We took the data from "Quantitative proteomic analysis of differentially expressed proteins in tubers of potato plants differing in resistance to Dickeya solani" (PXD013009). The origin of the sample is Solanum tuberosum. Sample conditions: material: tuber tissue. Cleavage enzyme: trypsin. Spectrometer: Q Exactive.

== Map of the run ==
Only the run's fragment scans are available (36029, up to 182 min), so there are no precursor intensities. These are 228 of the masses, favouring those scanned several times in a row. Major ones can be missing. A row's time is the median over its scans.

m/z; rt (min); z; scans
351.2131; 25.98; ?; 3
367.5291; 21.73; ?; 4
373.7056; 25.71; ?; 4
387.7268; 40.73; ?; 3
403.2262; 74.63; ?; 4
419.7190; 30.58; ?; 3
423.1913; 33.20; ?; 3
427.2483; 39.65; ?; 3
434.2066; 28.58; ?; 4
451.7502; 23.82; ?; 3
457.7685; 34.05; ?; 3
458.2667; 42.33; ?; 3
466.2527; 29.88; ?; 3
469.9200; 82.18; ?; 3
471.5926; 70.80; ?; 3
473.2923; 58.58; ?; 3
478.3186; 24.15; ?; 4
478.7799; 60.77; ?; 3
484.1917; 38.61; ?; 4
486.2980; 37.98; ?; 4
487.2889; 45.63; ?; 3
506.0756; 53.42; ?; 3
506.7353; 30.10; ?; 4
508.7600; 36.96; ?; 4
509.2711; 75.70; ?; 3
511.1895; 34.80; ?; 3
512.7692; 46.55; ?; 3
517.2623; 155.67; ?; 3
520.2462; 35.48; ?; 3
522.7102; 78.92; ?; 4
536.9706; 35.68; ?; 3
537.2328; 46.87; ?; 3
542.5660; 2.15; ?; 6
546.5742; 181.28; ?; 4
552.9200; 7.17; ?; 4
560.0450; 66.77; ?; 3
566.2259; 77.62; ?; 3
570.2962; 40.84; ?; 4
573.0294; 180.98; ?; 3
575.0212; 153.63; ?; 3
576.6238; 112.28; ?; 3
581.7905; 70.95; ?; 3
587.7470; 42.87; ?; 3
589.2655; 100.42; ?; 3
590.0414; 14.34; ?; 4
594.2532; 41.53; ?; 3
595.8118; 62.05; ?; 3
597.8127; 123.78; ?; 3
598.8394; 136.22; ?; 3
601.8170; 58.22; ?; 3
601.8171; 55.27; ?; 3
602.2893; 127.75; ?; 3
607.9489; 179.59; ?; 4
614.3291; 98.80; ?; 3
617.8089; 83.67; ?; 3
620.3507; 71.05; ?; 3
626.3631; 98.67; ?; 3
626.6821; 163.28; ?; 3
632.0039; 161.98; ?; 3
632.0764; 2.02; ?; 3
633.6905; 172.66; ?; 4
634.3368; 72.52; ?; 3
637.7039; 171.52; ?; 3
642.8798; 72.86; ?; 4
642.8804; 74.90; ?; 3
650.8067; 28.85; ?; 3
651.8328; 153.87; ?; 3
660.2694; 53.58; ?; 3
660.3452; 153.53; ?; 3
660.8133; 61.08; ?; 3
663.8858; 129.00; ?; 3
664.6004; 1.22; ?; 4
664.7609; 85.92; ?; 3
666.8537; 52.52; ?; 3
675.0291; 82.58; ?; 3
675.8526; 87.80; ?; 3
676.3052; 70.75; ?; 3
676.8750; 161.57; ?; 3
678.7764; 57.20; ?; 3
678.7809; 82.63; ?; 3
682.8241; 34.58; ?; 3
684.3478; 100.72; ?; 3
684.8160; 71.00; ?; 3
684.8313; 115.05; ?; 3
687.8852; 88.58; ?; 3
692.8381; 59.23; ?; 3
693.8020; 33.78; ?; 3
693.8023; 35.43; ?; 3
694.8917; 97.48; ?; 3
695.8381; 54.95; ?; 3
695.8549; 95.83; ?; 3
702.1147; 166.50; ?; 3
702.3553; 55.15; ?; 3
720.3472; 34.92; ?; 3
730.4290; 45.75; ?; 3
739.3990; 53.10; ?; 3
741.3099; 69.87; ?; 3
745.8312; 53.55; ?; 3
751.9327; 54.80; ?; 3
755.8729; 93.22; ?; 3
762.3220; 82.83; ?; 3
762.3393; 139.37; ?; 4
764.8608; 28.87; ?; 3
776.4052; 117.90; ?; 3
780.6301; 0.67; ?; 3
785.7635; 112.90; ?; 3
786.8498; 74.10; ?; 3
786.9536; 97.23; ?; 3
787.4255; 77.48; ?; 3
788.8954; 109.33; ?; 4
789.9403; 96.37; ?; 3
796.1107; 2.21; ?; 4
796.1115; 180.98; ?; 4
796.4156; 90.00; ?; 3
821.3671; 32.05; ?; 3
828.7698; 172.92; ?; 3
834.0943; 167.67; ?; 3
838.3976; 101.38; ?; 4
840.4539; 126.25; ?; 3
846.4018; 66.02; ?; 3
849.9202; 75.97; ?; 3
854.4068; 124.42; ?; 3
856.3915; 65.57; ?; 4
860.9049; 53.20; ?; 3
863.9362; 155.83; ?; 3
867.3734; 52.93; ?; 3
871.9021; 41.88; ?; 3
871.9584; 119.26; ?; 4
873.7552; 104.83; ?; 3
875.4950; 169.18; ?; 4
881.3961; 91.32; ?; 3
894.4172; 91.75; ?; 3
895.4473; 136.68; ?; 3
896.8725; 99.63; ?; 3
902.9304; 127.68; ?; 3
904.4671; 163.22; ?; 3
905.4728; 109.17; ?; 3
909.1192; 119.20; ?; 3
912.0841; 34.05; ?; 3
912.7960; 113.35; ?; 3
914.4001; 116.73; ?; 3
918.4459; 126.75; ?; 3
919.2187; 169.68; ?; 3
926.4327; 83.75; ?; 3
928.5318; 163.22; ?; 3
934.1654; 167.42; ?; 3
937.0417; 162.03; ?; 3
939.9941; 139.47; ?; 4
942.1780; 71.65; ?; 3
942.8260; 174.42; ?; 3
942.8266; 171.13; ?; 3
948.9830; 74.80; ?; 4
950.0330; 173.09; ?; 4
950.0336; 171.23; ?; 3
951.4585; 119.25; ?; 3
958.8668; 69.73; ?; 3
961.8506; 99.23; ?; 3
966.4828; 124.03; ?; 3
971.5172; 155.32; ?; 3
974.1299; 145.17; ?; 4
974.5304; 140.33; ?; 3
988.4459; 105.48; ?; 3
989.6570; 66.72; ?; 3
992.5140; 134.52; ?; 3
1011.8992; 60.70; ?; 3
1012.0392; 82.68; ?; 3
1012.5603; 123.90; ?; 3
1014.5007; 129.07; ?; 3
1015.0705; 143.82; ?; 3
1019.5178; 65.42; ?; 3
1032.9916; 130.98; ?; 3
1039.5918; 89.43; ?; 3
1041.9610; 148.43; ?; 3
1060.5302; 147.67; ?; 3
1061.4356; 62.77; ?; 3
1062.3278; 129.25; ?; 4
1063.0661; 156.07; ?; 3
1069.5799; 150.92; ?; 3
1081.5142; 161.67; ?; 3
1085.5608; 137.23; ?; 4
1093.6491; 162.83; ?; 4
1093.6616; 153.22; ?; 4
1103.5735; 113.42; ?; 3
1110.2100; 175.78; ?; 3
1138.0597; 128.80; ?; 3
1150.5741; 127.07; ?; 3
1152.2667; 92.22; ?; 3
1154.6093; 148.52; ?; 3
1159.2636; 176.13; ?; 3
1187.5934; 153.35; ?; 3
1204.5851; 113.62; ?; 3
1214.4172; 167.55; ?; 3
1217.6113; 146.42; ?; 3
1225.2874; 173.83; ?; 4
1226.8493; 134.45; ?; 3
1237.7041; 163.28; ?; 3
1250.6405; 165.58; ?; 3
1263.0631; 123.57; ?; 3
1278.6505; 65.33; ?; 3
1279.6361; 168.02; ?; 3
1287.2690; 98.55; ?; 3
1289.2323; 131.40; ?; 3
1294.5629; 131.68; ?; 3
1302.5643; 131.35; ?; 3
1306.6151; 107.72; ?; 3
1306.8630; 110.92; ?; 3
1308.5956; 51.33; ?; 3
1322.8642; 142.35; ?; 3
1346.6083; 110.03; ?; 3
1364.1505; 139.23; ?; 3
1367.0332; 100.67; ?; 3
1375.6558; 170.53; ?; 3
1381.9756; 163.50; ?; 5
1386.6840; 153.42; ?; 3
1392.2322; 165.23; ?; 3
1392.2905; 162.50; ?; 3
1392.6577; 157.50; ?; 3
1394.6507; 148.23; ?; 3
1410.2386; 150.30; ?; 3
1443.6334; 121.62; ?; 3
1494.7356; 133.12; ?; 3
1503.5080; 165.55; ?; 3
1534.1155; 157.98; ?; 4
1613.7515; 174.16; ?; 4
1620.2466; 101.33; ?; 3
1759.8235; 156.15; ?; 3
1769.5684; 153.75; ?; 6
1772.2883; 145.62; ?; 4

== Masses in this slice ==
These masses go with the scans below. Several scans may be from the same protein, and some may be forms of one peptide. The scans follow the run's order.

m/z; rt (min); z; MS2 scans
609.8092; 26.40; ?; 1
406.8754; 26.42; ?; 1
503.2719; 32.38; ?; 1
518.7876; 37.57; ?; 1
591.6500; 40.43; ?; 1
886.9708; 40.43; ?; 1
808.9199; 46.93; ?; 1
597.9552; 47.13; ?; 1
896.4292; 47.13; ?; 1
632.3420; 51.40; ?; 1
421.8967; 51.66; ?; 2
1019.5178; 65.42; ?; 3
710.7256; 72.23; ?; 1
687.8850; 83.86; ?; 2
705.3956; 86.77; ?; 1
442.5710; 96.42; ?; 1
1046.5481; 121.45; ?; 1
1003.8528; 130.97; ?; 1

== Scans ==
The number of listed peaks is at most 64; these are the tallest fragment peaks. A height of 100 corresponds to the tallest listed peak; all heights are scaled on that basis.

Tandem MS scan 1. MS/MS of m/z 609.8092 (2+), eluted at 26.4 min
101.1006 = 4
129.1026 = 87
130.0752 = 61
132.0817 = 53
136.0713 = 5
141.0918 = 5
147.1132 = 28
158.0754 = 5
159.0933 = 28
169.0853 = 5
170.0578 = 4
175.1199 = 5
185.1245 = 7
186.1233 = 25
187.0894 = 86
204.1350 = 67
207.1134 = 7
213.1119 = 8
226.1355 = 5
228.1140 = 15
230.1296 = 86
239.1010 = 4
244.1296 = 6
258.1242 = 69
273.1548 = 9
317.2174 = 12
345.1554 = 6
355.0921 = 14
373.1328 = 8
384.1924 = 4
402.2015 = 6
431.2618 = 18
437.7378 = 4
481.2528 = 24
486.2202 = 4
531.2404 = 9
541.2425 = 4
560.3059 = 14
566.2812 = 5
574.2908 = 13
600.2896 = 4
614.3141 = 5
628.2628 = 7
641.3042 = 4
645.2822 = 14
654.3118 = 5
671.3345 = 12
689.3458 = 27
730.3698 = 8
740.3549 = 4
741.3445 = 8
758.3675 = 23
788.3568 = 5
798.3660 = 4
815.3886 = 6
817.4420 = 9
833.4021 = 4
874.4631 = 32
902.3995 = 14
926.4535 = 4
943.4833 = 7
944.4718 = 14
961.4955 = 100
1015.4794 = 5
Labelled peaks:
y1 147.1132
y2 204.1350
y3 317.2174
y4 431.2618
y5 560.3059
y6 689.3458
y7 817.4420
y8 874.4631
y8 2+ 437.7378
y9 961.4955
y9 2+ 481.2528
y10 2+ 574.2908
b2 258.1242
b3 345.1554
b7 788.3568
b8 902.3995
b9 1015.4794
y1-H2O 129.1026
y2-H2O 186.1233
y6-H2O 671.3345
y9-H2O 943.4833
y9-NH3 944.4718
b6-H2O 641.3042
a2 230.1296
SGK internal 273.1548
EEN internal 373.1328
SGKE internal 402.2015
EENI internal 486.2202
imm(W) 159.0933
Interpretation: AWSGKEENIGK [99%]
Source protein: Fructose-bisphosphate aldolase (KY290_006001, A0ABQ7WFR4)

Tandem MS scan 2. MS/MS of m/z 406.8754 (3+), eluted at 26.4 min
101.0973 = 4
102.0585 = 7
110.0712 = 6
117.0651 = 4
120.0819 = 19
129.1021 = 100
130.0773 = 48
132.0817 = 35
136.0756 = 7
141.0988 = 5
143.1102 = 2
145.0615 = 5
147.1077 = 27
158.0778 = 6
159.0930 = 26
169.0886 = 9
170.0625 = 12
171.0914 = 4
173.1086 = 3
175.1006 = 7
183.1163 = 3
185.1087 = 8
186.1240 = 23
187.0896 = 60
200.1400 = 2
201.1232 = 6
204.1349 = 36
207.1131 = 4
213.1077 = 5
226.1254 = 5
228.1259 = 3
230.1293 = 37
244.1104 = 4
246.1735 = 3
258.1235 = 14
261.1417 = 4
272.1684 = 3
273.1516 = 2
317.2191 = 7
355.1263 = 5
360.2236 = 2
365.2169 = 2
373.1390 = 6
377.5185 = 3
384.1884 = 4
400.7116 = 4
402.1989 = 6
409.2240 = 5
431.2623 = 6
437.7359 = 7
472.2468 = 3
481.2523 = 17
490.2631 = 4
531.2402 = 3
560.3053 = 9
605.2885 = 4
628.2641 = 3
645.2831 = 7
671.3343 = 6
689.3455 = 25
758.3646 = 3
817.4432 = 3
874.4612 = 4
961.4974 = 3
The same neutral mass as scan 1, in a different charge state and at about the same time. Recurring here: that scan's y4, y5, y6, y7, y8, y8 2+, y9 and y9 2+.
Labelled peaks:
y2 204.1349
y3 317.2191
y4 431.2623
y5 560.3053
y6 689.3455
y7 817.4432
y7 2+ 409.2240
y8 874.4612
y8 2+ 437.7359
y9 961.4974
y9 2+ 481.2523
b2 258.1235
y1-H2O 129.1021
y2-H2O 186.1240
y6-H2O 671.3343
y7-NH3 2+ 400.7116
y9-H2O 2+ 472.2468
a2 230.1293
EEN-H2O internal 355.1263
EEN internal 373.1390
SGKE internal 402.1989
imm(W) 159.0930
Interpretation: AWSGKEENIGK [99%]
Source protein: Fructose-bisphosphate aldolase (KY290_006001, A0ABQ7WFR4)

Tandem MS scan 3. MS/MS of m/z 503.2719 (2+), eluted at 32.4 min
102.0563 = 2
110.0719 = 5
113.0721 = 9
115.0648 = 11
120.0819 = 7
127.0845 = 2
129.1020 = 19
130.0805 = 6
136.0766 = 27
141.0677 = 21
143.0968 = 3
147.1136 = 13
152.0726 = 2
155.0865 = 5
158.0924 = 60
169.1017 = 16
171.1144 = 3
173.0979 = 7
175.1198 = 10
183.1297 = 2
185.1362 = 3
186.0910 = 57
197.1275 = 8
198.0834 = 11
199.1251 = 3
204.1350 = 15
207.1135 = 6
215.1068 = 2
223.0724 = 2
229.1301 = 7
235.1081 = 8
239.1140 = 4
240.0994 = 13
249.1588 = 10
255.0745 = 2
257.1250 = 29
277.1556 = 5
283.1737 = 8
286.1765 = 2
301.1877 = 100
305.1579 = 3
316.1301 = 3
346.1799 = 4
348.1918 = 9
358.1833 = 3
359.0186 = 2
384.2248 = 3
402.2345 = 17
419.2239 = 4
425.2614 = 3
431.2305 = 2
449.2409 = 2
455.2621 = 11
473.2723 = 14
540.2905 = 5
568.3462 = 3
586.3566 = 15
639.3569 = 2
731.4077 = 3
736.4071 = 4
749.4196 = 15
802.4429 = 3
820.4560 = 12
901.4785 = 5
Labelled peaks:
y1 147.1136
y2 204.1350
y3 301.1877
y4 402.2345
y5 473.2723
y6 586.3566
y7 749.4196
y8 820.4560
b3 257.1250
y1-H2O 129.1020
y4-H2O 384.2248
y5-H2O 455.2621
y6-H2O 568.3462
y7-H2O 731.4077
y8-H2O 802.4429
b3-H2O 239.1140
b3-NH3 240.0994
a2 158.0924
a3 229.1301
AY-CO internal 207.1135
AY internal 235.1081
YI-CO internal 249.1588
YI internal 277.1556
IAT internal 286.1765
AYI internal 348.1918
YIAT internal 449.2409
imm(Y) 136.0766
Interpretation: NAAYIATPGK [99%]
Source protein: Fructose-bisphosphate aldolase (KY290_006001, A0ABQ7WFR4)

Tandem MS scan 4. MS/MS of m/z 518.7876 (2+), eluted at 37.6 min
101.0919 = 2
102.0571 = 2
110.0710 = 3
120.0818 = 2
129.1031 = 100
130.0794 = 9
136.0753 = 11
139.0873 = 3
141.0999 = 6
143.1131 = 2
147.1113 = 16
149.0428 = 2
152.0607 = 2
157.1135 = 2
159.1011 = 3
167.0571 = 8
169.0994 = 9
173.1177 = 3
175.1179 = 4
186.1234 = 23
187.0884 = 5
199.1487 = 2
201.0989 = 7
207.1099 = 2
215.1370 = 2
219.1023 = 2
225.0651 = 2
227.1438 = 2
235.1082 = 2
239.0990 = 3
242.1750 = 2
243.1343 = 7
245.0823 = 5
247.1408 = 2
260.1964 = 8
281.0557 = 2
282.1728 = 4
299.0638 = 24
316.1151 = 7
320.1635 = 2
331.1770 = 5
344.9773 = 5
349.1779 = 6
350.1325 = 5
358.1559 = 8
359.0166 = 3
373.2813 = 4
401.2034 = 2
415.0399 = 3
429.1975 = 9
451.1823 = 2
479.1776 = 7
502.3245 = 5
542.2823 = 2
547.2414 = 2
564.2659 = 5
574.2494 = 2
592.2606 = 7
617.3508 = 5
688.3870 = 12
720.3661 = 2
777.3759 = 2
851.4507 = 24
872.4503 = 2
Labelled peaks:
y1 147.1113
y2 260.1964
y3 373.2813
y4 502.3245
y5 617.3508
y6 688.3870
y7 851.4507
b2 186.1234
b7 777.3759
y1-H2O 129.1031
b2-NH3 169.0994
b3-H2O 331.1770
b8-H2O 872.4503
ADE internal 316.1151
YAD internal 350.1325
ADEL internal 429.1975
YADE internal 479.1776
imm(Y) 136.0753
Interpretation: GKYADELIK [99%]
Source protein: Fructose-bisphosphate aldolase (KY290_006001, A0ABQ7WFR4)

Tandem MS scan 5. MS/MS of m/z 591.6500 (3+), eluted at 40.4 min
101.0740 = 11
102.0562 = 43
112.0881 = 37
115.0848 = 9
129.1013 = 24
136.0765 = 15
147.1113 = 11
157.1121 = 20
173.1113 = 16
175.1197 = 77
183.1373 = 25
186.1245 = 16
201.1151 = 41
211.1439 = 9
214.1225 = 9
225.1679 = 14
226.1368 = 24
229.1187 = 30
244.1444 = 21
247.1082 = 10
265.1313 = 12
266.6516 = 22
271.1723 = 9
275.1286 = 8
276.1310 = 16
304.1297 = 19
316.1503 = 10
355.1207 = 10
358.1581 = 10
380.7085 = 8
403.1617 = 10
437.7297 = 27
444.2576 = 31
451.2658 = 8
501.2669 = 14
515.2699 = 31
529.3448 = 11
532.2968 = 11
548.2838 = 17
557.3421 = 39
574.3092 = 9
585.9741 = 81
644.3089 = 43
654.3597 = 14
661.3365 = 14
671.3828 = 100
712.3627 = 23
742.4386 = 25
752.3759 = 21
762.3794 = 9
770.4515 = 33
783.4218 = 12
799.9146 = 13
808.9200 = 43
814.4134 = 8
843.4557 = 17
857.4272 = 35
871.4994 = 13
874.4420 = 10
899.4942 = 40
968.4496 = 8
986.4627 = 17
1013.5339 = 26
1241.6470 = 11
Labelled peaks:
y1 175.1197
y4 532.2968
y4 2+ 266.6516
y5 661.3365
y6 2+ 380.7085
y7 874.4420
y7 2+ 437.7297
y13 2+ 752.3759
y14 2+ 808.9200
b4 444.2576
b5 557.3421
b6 671.3828
b7 770.4515
b8 899.4942
b9 1013.5339
b11 1241.6470
b14 2+ 799.9146
y4-NH3 515.2699
y5-NH3 644.3089
y7-NH3 857.4272
y8-NH3 986.4627
b4-NH3 2+ 214.1225
b6-NH3 654.3597
b10-NH3 2+ 548.2838
a5 529.3448
a8 871.4994
precursor-NH3 3+ 585.9741
VE internal 229.1187
VES internal 316.1503
imm(E) 102.0562
imm(R-NH3) 112.0881
Interpretation: RLSSINVENVESNRR [99%]
Source protein: Fructose-bisphosphate aldolase (KY290_006001, A0ABQ7WFR4)

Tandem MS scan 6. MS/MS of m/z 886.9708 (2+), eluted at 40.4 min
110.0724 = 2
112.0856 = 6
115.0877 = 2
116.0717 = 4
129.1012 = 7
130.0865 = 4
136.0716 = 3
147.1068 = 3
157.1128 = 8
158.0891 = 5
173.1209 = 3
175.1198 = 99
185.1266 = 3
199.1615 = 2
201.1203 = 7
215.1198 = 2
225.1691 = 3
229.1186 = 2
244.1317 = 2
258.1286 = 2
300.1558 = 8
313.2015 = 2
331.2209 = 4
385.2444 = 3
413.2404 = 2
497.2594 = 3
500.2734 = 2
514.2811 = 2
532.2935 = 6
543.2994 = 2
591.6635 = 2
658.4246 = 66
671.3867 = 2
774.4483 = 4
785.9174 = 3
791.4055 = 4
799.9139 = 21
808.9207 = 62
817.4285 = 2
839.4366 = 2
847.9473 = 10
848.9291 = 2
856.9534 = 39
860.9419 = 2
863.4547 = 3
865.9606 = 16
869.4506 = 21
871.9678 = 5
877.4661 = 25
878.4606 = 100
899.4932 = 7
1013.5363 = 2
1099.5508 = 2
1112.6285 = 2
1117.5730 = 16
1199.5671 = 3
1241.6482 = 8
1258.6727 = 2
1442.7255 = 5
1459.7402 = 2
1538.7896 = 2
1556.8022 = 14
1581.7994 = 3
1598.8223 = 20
Same neutral mass as scan 5, in a different charge state and at about the same time. Recurring here: scan 5's b6, b8, b9, b11, b14 2+, y1, y4 and y14 2+.
Labelled peaks:
y1 175.1198
y2 331.2209
y4 532.2935
y14 2+ 808.9207
b6 671.3867
b8 899.4932
b9 1013.5363
b11 1241.6482
b13 1442.7255
b14 1598.8223
b14 2+ 799.9139
y4-H2O 514.2811
y10-NH3 1199.5671
b14-NH3 1581.7994
b14-NH3 2+ 791.4055
precursor-NH3 2+ 878.4606
VE internal 229.1186
imm(R-NH3) 112.0856
Interpretation: RLSSINVENVESNRR [99%]
Source protein: Fructose-bisphosphate aldolase (KY290_006001, A0ABQ7WFR4)

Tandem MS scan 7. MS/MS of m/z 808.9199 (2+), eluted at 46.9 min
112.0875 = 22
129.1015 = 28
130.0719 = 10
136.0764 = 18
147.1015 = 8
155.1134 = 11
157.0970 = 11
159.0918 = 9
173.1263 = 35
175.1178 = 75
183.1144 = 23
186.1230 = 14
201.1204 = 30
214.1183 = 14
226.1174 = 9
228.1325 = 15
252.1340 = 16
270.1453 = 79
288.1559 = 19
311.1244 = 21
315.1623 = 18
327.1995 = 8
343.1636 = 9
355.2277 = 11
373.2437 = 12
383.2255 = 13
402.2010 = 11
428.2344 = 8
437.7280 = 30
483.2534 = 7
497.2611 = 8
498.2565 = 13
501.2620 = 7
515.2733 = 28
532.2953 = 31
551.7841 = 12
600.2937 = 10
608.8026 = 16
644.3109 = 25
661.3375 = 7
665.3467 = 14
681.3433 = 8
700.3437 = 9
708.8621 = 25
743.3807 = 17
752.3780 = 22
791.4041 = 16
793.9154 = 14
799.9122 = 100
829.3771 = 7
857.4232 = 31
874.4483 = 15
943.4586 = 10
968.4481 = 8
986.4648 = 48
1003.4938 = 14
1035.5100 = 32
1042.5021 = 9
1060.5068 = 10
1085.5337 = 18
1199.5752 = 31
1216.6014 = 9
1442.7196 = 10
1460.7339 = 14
Relative to scan 6, this peptide measures about 156.10 Da lighter. Shared peaks include that scan's y1 and y4. Moved by the same mass: that scan's b6 to 515.2733 (b5 here), b8 to 743.3807 (b7 here), b9 to 857.4232 (b8 here), b11 to 1085.5337 (b10 here), b14 to 1442.7196 (b13 here).
Labelled peaks:
y1 175.1178
y4 532.2953
y5 661.3375
y7 874.4483
y7 2+ 437.7280
y8 1003.4938
y9 2+ 551.7841
y10 1216.6014
y10 2+ 608.8026
y11 2+ 665.3467
y12 2+ 708.8621
y13 2+ 752.3780
b2 201.1204
b3 288.1559
b5 515.2733
b7 743.3807
b8 857.4232
b10 1085.5337
b13 1442.7196
y3-NH3 428.2344
y5-NH3 644.3109
y8-NH3 986.4648
y10-NH3 1199.5752
y10-NH3 2+ 600.2937
y12-NH3 2+ 700.3437
b2-H2O 183.1144
b3-H2O 270.1453
b4-H2O 383.2255
b5-NH3 498.2565
a2 173.1263
precursor-H2O 2+ 799.9122
NV-CO internal 186.1230
NV internal 214.1183
IN internal 228.1325
INV internal 327.1995
NVE internal 343.1636
SSIN internal 402.2010
imm(R-NH3) 112.0875
Interpretation: LSSINVENVESNRR [99%]
Source protein: Fructose-bisphosphate aldolase (KY290_006001, A0ABQ7WFR4)

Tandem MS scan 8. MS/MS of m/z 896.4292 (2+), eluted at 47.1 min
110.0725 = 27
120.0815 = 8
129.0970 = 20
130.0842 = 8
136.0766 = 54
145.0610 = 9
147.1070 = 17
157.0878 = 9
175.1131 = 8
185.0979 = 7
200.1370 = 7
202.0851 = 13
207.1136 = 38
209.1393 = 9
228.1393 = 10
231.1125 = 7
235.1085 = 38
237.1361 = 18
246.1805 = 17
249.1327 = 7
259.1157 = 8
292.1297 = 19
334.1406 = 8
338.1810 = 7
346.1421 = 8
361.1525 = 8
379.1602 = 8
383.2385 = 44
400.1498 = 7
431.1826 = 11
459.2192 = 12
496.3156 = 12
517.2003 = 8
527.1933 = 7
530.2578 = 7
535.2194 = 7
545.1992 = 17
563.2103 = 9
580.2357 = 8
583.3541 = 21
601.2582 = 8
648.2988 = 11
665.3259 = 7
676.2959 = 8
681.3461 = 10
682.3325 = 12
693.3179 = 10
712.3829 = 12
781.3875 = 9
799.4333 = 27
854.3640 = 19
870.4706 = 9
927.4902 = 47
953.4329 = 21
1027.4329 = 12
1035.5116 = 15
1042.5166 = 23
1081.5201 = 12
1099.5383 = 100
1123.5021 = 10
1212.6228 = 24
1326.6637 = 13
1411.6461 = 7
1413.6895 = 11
Labelled peaks:
y2 246.1805
y3 383.2385
y4 496.3156
y5 583.3541
y7 799.4333
y8 870.4706
y9 927.4902
y10 1042.5166
y11 1099.5383
y12 1212.6228
y13 1326.6637
y14 1413.6895
b2 235.1085
b3 292.1297
b4 379.1602
b6 580.2357
b7 693.3179
y1-NH3 130.0842
y11-H2O 1081.5201
b4-H2O 361.1525
b6-NH3 563.2103
b7-NH3 676.2959
a2 207.1136
a7 665.3259
GS internal 145.0610
HV-CO internal 209.1393
HV internal 237.1361
SLH internal 338.1810
imm(H) 110.0725
imm(Y) 136.0766
Interpretation: YAGSSNLGDGASESLHVK [99%]
Source protein: Fructose-bisphosphate aldolase (KY290_006001, A0ABQ7WFR4)

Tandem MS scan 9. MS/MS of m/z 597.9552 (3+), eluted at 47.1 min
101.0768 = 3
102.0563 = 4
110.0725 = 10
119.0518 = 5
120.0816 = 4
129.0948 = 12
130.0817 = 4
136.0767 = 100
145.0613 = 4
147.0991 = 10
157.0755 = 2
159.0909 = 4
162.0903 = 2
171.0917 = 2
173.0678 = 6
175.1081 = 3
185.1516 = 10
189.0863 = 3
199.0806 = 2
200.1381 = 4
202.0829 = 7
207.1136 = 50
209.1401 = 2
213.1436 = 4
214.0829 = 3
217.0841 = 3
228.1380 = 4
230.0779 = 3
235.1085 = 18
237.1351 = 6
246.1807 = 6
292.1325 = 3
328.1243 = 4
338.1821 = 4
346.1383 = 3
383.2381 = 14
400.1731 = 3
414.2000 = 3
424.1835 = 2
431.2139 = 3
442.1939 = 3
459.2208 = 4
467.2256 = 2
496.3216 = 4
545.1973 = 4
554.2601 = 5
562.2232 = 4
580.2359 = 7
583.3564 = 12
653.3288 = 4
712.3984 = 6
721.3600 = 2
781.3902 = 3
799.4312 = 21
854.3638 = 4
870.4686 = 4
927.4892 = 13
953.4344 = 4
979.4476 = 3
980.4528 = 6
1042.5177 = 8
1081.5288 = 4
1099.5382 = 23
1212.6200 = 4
The same neutral mass as scan 8, at another charge and at about the same time. The peaks in common include scan 8's y4, y5, y7, y8, y9, y10, y11 and y12.
Labelled peaks:
y2 246.1807
y3 383.2381
y4 496.3216
y5 583.3564
y6 712.3984
y7 799.4312
y8 870.4686
y9 927.4892
y10 1042.5177
y11 1099.5382
y12 1212.6200
b2 235.1085
b3 292.1325
b6 580.2359
y11-H2O 1081.5288
b6-H2O 562.2232
a2 207.1136
GS internal 145.0613
SE-CO internal 189.0863
SN internal 202.0829
HV-CO internal 209.1401
SE internal 217.0841
GDG internal 230.0779
HV internal 237.1351
SLH internal 338.1821
GSSN internal 346.1383
ESLH internal 467.2256
imm(E) 102.0563
imm(H) 110.0725
imm(Y) 136.0767
Interpretation: YAGSSNLGDGASESLHVK [99%]
Source protein: Fructose-bisphosphate aldolase (KY290_006001, A0ABQ7WFR4)

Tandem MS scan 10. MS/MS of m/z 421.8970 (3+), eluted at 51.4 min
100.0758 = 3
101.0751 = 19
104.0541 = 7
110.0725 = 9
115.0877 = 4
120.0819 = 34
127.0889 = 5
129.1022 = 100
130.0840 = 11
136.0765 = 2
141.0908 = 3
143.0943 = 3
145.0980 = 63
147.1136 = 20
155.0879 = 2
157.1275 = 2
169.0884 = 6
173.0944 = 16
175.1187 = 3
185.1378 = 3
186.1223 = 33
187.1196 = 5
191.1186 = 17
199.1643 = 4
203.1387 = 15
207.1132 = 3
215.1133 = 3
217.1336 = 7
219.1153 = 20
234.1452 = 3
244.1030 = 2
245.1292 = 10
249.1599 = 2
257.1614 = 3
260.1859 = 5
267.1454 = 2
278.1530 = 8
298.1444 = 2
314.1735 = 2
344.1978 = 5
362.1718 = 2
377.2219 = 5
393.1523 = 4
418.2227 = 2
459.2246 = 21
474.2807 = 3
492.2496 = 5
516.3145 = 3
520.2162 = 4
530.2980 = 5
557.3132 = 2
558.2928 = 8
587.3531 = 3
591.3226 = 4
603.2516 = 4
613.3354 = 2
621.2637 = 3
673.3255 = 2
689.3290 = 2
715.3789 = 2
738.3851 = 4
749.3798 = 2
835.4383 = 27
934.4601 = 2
Labelled peaks:
y1 147.1136
y2 278.1530
y3 377.2219
y4 492.2496
y5 591.3226
y6 738.3851
y7 835.4383
y7 2+ 418.2227
b2 173.0944
y1-H2O 129.1022
y1-NH3 130.0840
a2 145.0980
AGK internal 257.1614
VDV internal 314.1735
PFV internal 344.1978
FVD internal 362.1718
PFVD internal 459.2246
PFVDV internal 558.2928
PFVDVM internal 689.3290
imm(M) 104.0541
imm(F) 120.0819
Interpretation: TAAGKPFVDVMK [99%]
Source protein: Fructose-bisphosphate aldolase (KY290_006001, A0ABQ7WFR4)

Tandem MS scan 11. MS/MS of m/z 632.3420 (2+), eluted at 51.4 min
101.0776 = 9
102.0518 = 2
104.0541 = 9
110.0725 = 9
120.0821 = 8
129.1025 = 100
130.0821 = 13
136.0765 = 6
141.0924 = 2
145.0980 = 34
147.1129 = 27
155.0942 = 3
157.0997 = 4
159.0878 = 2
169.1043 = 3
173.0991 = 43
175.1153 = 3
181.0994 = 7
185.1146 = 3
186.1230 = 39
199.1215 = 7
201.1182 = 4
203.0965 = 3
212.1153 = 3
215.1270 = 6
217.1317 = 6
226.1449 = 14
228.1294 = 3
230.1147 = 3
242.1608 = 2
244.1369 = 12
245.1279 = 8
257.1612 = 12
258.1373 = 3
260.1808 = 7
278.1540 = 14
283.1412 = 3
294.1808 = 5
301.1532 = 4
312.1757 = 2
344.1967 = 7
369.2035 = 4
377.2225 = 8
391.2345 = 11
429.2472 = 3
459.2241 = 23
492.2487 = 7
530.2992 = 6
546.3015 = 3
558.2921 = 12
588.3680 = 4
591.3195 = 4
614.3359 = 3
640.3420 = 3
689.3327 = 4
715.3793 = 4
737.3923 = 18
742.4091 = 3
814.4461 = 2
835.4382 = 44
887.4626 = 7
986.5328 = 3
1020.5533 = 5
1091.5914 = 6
The same neutral mass as scan 10, at another charge and at about the same time. Shared peaks include scan 10's y1, y2, y3, y4, y5 and y7.
Labelled peaks:
y1 147.1129
y2 278.1540
y3 377.2225
y4 492.2487
y5 591.3195
y7 835.4382
y9 1020.5533
y10 1091.5914
y10 2+ 546.3015
b4 301.1532
b5 429.2472
b9 887.4626
b10 986.5328
y1-H2O 129.1025
b4-H2O 283.1412
a2 145.0980
AGK internal 257.1612
PFV internal 344.1967
PFVD internal 459.2241
PFVDV internal 558.2921
PFVDVM internal 689.3327
imm(M) 104.0541
imm(F) 120.0821
Interpretation: TAAGKPFVDVMK [99%]
Source protein: Fructose-bisphosphate aldolase (KY290_006001, A0ABQ7WFR4)

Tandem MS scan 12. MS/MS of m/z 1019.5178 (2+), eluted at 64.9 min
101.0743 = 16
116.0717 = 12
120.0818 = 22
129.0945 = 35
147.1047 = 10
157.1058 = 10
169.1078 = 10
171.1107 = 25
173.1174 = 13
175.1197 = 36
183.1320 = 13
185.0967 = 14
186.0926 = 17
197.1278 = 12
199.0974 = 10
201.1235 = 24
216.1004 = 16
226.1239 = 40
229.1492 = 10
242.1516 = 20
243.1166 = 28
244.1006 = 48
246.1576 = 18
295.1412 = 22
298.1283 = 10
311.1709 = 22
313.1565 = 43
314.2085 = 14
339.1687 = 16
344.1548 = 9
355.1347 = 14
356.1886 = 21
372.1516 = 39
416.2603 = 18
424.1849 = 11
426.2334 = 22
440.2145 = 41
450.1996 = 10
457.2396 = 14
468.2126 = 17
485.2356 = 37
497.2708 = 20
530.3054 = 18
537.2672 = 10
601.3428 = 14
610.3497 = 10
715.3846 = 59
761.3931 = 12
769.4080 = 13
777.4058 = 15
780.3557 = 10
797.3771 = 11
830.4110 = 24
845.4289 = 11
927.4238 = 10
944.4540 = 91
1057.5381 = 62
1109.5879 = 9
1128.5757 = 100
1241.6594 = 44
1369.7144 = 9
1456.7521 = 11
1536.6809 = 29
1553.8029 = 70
Labelled peaks:
y1 175.1197
y2 246.1576
y4 416.2603
y5 530.3054
y6 601.3428
y7 715.3846
y8 830.4110
y9 944.4540
y10 1057.5381
y11 1128.5757
y12 1241.6594
y13 1369.7144
y14 1456.7521
y15 1553.8029
y15 2+ 777.4058
b2 171.1107
b3 242.1516
b4 356.1886
b5 485.2356
b8 797.3771
y9-NH3 927.4238
b4-NH3 339.1687
b5-NH3 468.2126
b8-NH3 780.3557
a5 457.2396
GANE internal 372.1516
PSQL internal 426.2334
PSQLA internal 497.2708
Interpretation: IGANEPSQLAINDNANGLAR [99%]
Source protein: Fructose-bisphosphate aldolase (KY290_006001, A0ABQ7WFR4)

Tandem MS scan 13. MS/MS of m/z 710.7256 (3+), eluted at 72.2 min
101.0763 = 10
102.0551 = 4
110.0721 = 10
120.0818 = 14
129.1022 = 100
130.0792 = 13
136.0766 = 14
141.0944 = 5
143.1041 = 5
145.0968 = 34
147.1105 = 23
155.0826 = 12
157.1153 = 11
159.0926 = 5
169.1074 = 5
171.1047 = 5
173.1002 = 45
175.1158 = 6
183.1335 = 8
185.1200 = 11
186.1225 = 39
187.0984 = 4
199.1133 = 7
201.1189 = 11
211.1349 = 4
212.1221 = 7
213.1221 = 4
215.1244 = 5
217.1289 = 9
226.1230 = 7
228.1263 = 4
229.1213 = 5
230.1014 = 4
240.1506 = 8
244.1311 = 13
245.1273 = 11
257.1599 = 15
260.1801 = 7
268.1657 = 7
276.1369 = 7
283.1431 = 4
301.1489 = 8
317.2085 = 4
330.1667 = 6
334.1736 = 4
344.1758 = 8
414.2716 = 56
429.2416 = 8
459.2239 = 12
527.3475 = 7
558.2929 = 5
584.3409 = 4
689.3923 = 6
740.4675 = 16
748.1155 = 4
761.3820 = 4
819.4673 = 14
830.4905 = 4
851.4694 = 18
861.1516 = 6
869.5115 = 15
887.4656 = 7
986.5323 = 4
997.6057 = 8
Relative to scan 11, the neutral mass is about 866.49 Da heavier. Shared peaks include scan 11's b4, b5, b9, b10 and y1.
Labelled peaks:
y1 147.1105
y4 414.2716
y5 527.3475
y8 740.4675
y9 869.5115
y10 997.6057
y16 2+ 851.4694
b3 244.1311
b4 301.1489
b5 429.2416
b5 2+ 215.1244
b9 887.4656
b10 986.5323
y1-H2O 129.1022
y16-CH4SO 2+ 819.4673
b2-H2O 155.0826
b3-H2O 226.1230
b4-H2O 283.1431
a2 145.0968
precursor-CH4SO 3+ 689.3923
AGK internal 257.1599
LPG internal 268.1657
PFVD internal 459.2239
PFVDV internal 558.2929
imm(E) 102.0551
imm(F) 120.0818
Interpretation: TAAGKPFVDVM(ox)KEGGVLPGIK [99%]
Source protein: Fructose-bisphosphate aldolase (KY290_006001, A0ABQ7WFR4)

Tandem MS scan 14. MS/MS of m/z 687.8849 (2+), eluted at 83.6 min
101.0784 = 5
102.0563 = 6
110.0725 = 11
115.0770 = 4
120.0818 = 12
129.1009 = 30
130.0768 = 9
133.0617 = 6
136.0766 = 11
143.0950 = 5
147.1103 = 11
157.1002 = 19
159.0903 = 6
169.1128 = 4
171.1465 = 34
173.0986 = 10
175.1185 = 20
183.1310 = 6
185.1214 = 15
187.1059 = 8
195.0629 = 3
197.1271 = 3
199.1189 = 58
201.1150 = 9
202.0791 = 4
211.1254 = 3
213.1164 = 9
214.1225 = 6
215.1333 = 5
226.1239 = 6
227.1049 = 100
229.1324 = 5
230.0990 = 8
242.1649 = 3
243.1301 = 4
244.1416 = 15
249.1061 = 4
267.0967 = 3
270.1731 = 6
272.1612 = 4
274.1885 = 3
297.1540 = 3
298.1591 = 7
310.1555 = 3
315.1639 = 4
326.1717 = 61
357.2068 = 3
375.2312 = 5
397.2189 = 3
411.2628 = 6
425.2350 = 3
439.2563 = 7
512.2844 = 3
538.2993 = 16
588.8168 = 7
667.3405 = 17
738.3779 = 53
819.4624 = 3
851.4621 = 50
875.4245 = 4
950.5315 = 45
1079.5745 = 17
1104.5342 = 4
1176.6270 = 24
Labelled peaks:
y1 175.1185
y2 274.1885
y3 375.2312
y4 538.2993
y5 667.3405
y6 738.3779
y7 851.4621
y8 950.5315
y9 1079.5745
y10 1176.6270
y10 2+ 588.8168
b4 425.2350
b8-H2O 819.4624
a2 171.1465
VPE internal 326.1717
PEVI internal 439.2563
imm(E) 102.0563
imm(Y) 136.0766
Interpretation: VVPEVIAEYTVR [99%]
Source protein: a variant or close relative of Fructose-bisphosphate aldolase (KY290_006001, A0ABQ7WFR4)

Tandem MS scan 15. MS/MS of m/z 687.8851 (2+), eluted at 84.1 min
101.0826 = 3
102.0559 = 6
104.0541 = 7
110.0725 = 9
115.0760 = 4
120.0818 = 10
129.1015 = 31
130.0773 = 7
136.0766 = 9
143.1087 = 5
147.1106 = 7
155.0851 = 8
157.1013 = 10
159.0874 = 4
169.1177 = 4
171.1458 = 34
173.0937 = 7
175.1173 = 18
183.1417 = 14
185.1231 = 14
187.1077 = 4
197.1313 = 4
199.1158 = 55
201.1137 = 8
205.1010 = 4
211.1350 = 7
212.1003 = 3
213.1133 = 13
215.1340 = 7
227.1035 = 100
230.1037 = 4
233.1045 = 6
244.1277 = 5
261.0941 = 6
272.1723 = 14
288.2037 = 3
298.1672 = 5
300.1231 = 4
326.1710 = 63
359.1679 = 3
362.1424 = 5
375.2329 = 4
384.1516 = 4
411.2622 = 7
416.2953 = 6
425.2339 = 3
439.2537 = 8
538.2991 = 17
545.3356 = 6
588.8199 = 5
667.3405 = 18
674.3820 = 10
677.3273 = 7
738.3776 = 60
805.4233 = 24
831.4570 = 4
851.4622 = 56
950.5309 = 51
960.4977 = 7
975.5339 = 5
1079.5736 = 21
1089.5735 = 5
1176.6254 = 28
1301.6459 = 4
Same precursor as scan 14. The peaks in common include that scan's y4, y5, y6, y7, y8, y9, y10 and y10 2+.
Labelled peaks:
y1 175.1173
y3 375.2329
y4 538.2991
y5 667.3405
y6 738.3776
y7 851.4622
y8 950.5309
y9 1079.5736
y10 1176.6254
y10 2+ 588.8199
VPE internal 326.1710
PEVI internal 439.2537
imm(E) 102.0559
imm(Y) 136.0766
Interpretation: VVPEVIAEYTVR [99%]
Source protein: a variant or close relative of Fructose-bisphosphate aldolase (KY290_006001, A0ABQ7WFR4)

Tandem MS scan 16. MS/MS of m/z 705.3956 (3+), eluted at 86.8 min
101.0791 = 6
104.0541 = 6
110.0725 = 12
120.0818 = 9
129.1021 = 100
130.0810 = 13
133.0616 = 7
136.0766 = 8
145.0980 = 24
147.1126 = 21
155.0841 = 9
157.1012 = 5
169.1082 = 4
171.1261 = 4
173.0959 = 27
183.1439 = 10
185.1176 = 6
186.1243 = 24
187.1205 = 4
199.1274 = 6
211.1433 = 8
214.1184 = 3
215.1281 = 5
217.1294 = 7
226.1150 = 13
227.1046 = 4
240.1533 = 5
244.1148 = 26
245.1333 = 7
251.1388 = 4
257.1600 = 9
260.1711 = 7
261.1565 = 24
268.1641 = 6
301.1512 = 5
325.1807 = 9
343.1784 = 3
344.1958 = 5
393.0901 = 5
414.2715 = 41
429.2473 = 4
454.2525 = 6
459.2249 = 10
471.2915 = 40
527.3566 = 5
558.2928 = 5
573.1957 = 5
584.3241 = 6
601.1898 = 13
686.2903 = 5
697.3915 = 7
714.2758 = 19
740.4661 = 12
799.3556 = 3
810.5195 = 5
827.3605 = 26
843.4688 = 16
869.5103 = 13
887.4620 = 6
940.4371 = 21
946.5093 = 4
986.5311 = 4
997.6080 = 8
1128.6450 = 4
Compared with scan 13, this peptide measures about 15.99 Da lighter. The peaks in common include scan 13's b9, b10, y1, y4, y5, y8, y9 and y10. Shifted by that mass, divided by the ion's charge: that scan's y16 2+ to 843.4688.
Labelled peaks:
y1 147.1126
y4 414.2715
y5 527.3566
y8 740.4661
y9 869.5103
y10 997.6080
y11 1128.6450
y16 2+ 843.4688
b4 301.1512
b5 429.2473
b5 2+ 215.1281
b9 887.4620
b10 986.5311
y1-H2O 129.1021
y4-NH3 2+ 199.1274
b2-H2O 155.0841
a2 145.0980
GGV internal 214.1184
AGK internal 257.1600
LPG internal 268.1641
PFV internal 344.1958
PFVD internal 459.2249
PFVDV internal 558.2928
imm(M) 104.0541
imm(F) 120.0818
Interpretation: TAAGKPFVDVMKEGGVLPGIK [99%]
Source protein: Fructose-bisphosphate aldolase (KY290_006001, A0ABQ7WFR4)

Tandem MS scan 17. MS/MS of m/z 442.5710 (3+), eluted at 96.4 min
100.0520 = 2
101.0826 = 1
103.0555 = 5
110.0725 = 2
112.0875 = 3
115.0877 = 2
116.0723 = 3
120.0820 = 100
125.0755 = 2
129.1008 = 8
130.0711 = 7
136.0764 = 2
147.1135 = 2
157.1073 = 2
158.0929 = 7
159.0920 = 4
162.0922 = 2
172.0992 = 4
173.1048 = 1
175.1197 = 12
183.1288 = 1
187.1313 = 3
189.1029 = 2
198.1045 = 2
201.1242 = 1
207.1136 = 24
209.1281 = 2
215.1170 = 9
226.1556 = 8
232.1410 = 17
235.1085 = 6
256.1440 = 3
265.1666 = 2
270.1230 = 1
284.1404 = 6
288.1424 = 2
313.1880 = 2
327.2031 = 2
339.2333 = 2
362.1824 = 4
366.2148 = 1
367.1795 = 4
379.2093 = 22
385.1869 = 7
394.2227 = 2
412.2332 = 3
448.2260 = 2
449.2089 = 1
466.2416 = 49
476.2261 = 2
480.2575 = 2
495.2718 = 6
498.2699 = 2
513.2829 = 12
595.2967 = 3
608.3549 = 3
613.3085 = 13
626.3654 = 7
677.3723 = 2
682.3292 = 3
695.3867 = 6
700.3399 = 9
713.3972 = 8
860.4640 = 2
Labelled peaks:
y1 175.1197
y2 232.1410
y3 379.2093
y4 466.2416
y5 613.3085
y6 700.3399
b2 226.1556
b3 412.2332
b4 513.2829
b5 626.3654
b6 713.3972
b7 860.4640
y1-H2O 157.1073
y1-NH3 158.0929
y2-NH3 215.1170
y3-NH3 362.1824
y4-H2O 448.2260
y4-NH3 449.2089
y5-H2O 595.2967
y6-H2O 682.3292
b2-NH3 209.1281
b3-H2O 394.2227
b3-NH3 2+ 198.1045
b4-H2O 495.2718
b5-H2O 608.3549
b6-H2O 695.3867
LS internal 201.1242
SF-CO internal 207.1136
SF internal 235.1085
PW-CO internal 256.1440
PW internal 284.1404
PWT-H2O internal 367.1795
PWT internal 385.1869
PWTL internal 498.2699
imm(R-NH3) 112.0875
imm(F) 120.0820
imm(W) 159.0920
Interpretation: KPWTLSFSFGR [99%]
Source protein: Fructose-bisphosphate aldolase (KY290_006001, A0ABQ7WFR4)

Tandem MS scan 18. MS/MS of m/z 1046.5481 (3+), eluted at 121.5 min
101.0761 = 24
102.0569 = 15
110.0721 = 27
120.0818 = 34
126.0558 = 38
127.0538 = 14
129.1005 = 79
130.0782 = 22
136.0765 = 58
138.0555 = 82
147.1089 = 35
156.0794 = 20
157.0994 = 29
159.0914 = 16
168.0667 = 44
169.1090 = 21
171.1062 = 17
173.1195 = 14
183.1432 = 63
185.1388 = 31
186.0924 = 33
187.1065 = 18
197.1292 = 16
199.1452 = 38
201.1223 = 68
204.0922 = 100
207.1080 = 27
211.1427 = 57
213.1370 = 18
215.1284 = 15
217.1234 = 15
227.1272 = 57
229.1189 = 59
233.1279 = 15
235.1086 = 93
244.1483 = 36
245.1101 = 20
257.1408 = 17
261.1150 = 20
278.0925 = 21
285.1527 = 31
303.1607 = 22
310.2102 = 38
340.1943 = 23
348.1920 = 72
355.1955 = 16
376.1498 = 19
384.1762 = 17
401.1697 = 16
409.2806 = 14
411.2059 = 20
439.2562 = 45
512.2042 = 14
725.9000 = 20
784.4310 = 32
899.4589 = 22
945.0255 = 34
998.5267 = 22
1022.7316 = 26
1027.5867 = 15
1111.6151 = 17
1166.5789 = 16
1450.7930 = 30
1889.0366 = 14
Labelled peaks:
y7 784.4310
y8 899.4589
y9 998.5267
y10 1111.6151
y13 1450.7930
y13 2+ 725.9000
y17 1889.0366
y17 2+ 945.0255
b2 235.1086
b3 348.1920
LVP internal 310.2102
VPIV internal 409.2806
PIVE internal 439.2562
imm(H) 110.0721
imm(Y) 136.0765
Interpretation: YAIIC(mmts)QQNGLVPIVEPEILVDGSHDIKK [90%]
Source protein: Fructose-bisphosphate aldolase (KY290_006001, A0ABQ7WFR4)

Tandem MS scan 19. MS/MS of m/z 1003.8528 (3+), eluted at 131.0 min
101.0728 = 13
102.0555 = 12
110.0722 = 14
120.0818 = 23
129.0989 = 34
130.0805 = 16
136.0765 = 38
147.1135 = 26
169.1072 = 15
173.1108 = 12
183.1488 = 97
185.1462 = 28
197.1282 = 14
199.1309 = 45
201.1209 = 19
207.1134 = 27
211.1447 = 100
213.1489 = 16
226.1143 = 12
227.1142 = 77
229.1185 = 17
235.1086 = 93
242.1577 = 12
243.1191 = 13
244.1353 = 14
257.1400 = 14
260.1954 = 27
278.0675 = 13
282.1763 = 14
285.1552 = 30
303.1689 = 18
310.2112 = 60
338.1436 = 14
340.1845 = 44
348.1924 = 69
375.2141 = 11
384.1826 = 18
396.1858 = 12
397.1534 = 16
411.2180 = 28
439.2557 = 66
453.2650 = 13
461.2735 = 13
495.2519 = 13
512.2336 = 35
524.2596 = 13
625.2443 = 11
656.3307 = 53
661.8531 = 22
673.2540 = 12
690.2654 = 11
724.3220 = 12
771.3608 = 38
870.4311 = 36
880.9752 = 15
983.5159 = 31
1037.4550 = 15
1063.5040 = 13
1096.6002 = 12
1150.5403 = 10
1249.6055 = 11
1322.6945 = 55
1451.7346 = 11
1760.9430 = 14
Compared with scan 18, the neutral mass is about 128.09 Da lighter. Recurring here: scan 18's b2 and b3. Moved by the same mass: that scan's y7 to 656.3307 (y6 here), y8 to 771.3608 (y7 here), y9 to 870.4311 (y8 here), y10 to 983.5159 (y9 here), y13 to 1322.6945 (y12 here).
Labelled peaks:
y1 147.1135
y2 260.1954
y6 656.3307
y7 771.3608
y8 870.4311
y9 983.5159
y10 1096.6002
y12 1322.6945
y12 2+ 661.8531
y13 1451.7346
y16 1760.9430
y16 2+ 880.9752
b2 235.1086
b3 348.1924
b4 461.2735
b9 1037.4550
b10 1150.5403
b11 1249.6055
y4-NH3 495.2519
a2 207.1134
NGL internal 285.1552
LVP internal 310.2112
PEI internal 340.1845
PIVE internal 439.2557
imm(E) 102.0555
imm(H) 110.0722
imm(Y) 136.0765
Interpretation: YAIIC(mmts)QQNGLVPIVEPEILVDGSHDIK [99%]
Source protein: Fructose-bisphosphate aldolase (KY290_006001, A0ABQ7WFR4)

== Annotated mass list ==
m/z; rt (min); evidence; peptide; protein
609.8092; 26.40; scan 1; AWSGKEENIGK; Fructose-bisphosphate aldolase (A0ABQ7WFR4)
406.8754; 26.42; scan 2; AWSGKEENIGK; Fructose-bisphosphate aldolase (A0ABQ7WFR4)
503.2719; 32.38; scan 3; NAAYIATPGK; Fructose-bisphosphate aldolase (A0ABQ7WFR4)
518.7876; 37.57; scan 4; GKYADELIK; Fructose-bisphosphate aldolase (A0ABQ7WFR4)
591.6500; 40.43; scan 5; RLSSINVENVESNRR; Fructose-bisphosphate aldolase (A0ABQ7WFR4)
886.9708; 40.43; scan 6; RLSSINVENVESNRR; Fructose-bisphosphate aldolase (A0ABQ7WFR4)
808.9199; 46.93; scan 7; LSSINVENVESNRR; Fructose-bisphosphate aldolase (A0ABQ7WFR4)
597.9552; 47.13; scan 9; YAGSSNLGDGASESLHVK; Fructose-bisphosphate aldolase (A0ABQ7WFR4)
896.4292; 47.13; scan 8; YAGSSNLGDGASESLHVK; Fructose-bisphosphate aldolase (A0ABQ7WFR4)
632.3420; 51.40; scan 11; TAAGKPFVDVMK; Fructose-bisphosphate aldolase (A0ABQ7WFR4)
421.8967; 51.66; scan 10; TAAGKPFVDVMK; Fructose-bisphosphate aldolase (A0ABQ7WFR4)
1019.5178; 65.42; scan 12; IGANEPSQLAINDNANGLAR; Fructose-bisphosphate aldolase (A0ABQ7WFR4)
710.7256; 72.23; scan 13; TAAGKPFVDVM(ox)KEGGVLPGIK; Fructose-bisphosphate aldolase (A0ABQ7WFR4)
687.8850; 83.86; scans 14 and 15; VVPEVIAEYTVR; a variant or close relative of Fructose-bisphosphate aldolase (A0ABQ7WFR4)
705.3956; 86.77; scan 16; TAAGKPFVDVMKEGGVLPGIK; Fructose-bisphosphate aldolase (A0ABQ7WFR4)
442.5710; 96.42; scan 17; KPWTLSFSFGR; Fructose-bisphosphate aldolase (A0ABQ7WFR4)
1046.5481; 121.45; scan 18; YAIIC(mmts)QQNGLVPIVEPEILVDGSHDIKK; Fructose-bisphosphate aldolase (A0ABQ7WFR4)
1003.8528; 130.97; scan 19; YAIIC(mmts)QQNGLVPIVEPEILVDGSHDIK; Fructose-bisphosphate aldolase (A0ABQ7WFR4)

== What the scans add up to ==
- Scans 1, 2, 3, 4, 5, 6, 7, 8, 9, 10, 11, 12, 13, 14, 15, 16, 17, 18 and 19: 13 peptides of Fructose-bisphosphate aldolase (KY290_006001, A0ABQ7WFR4) or of its close relatives.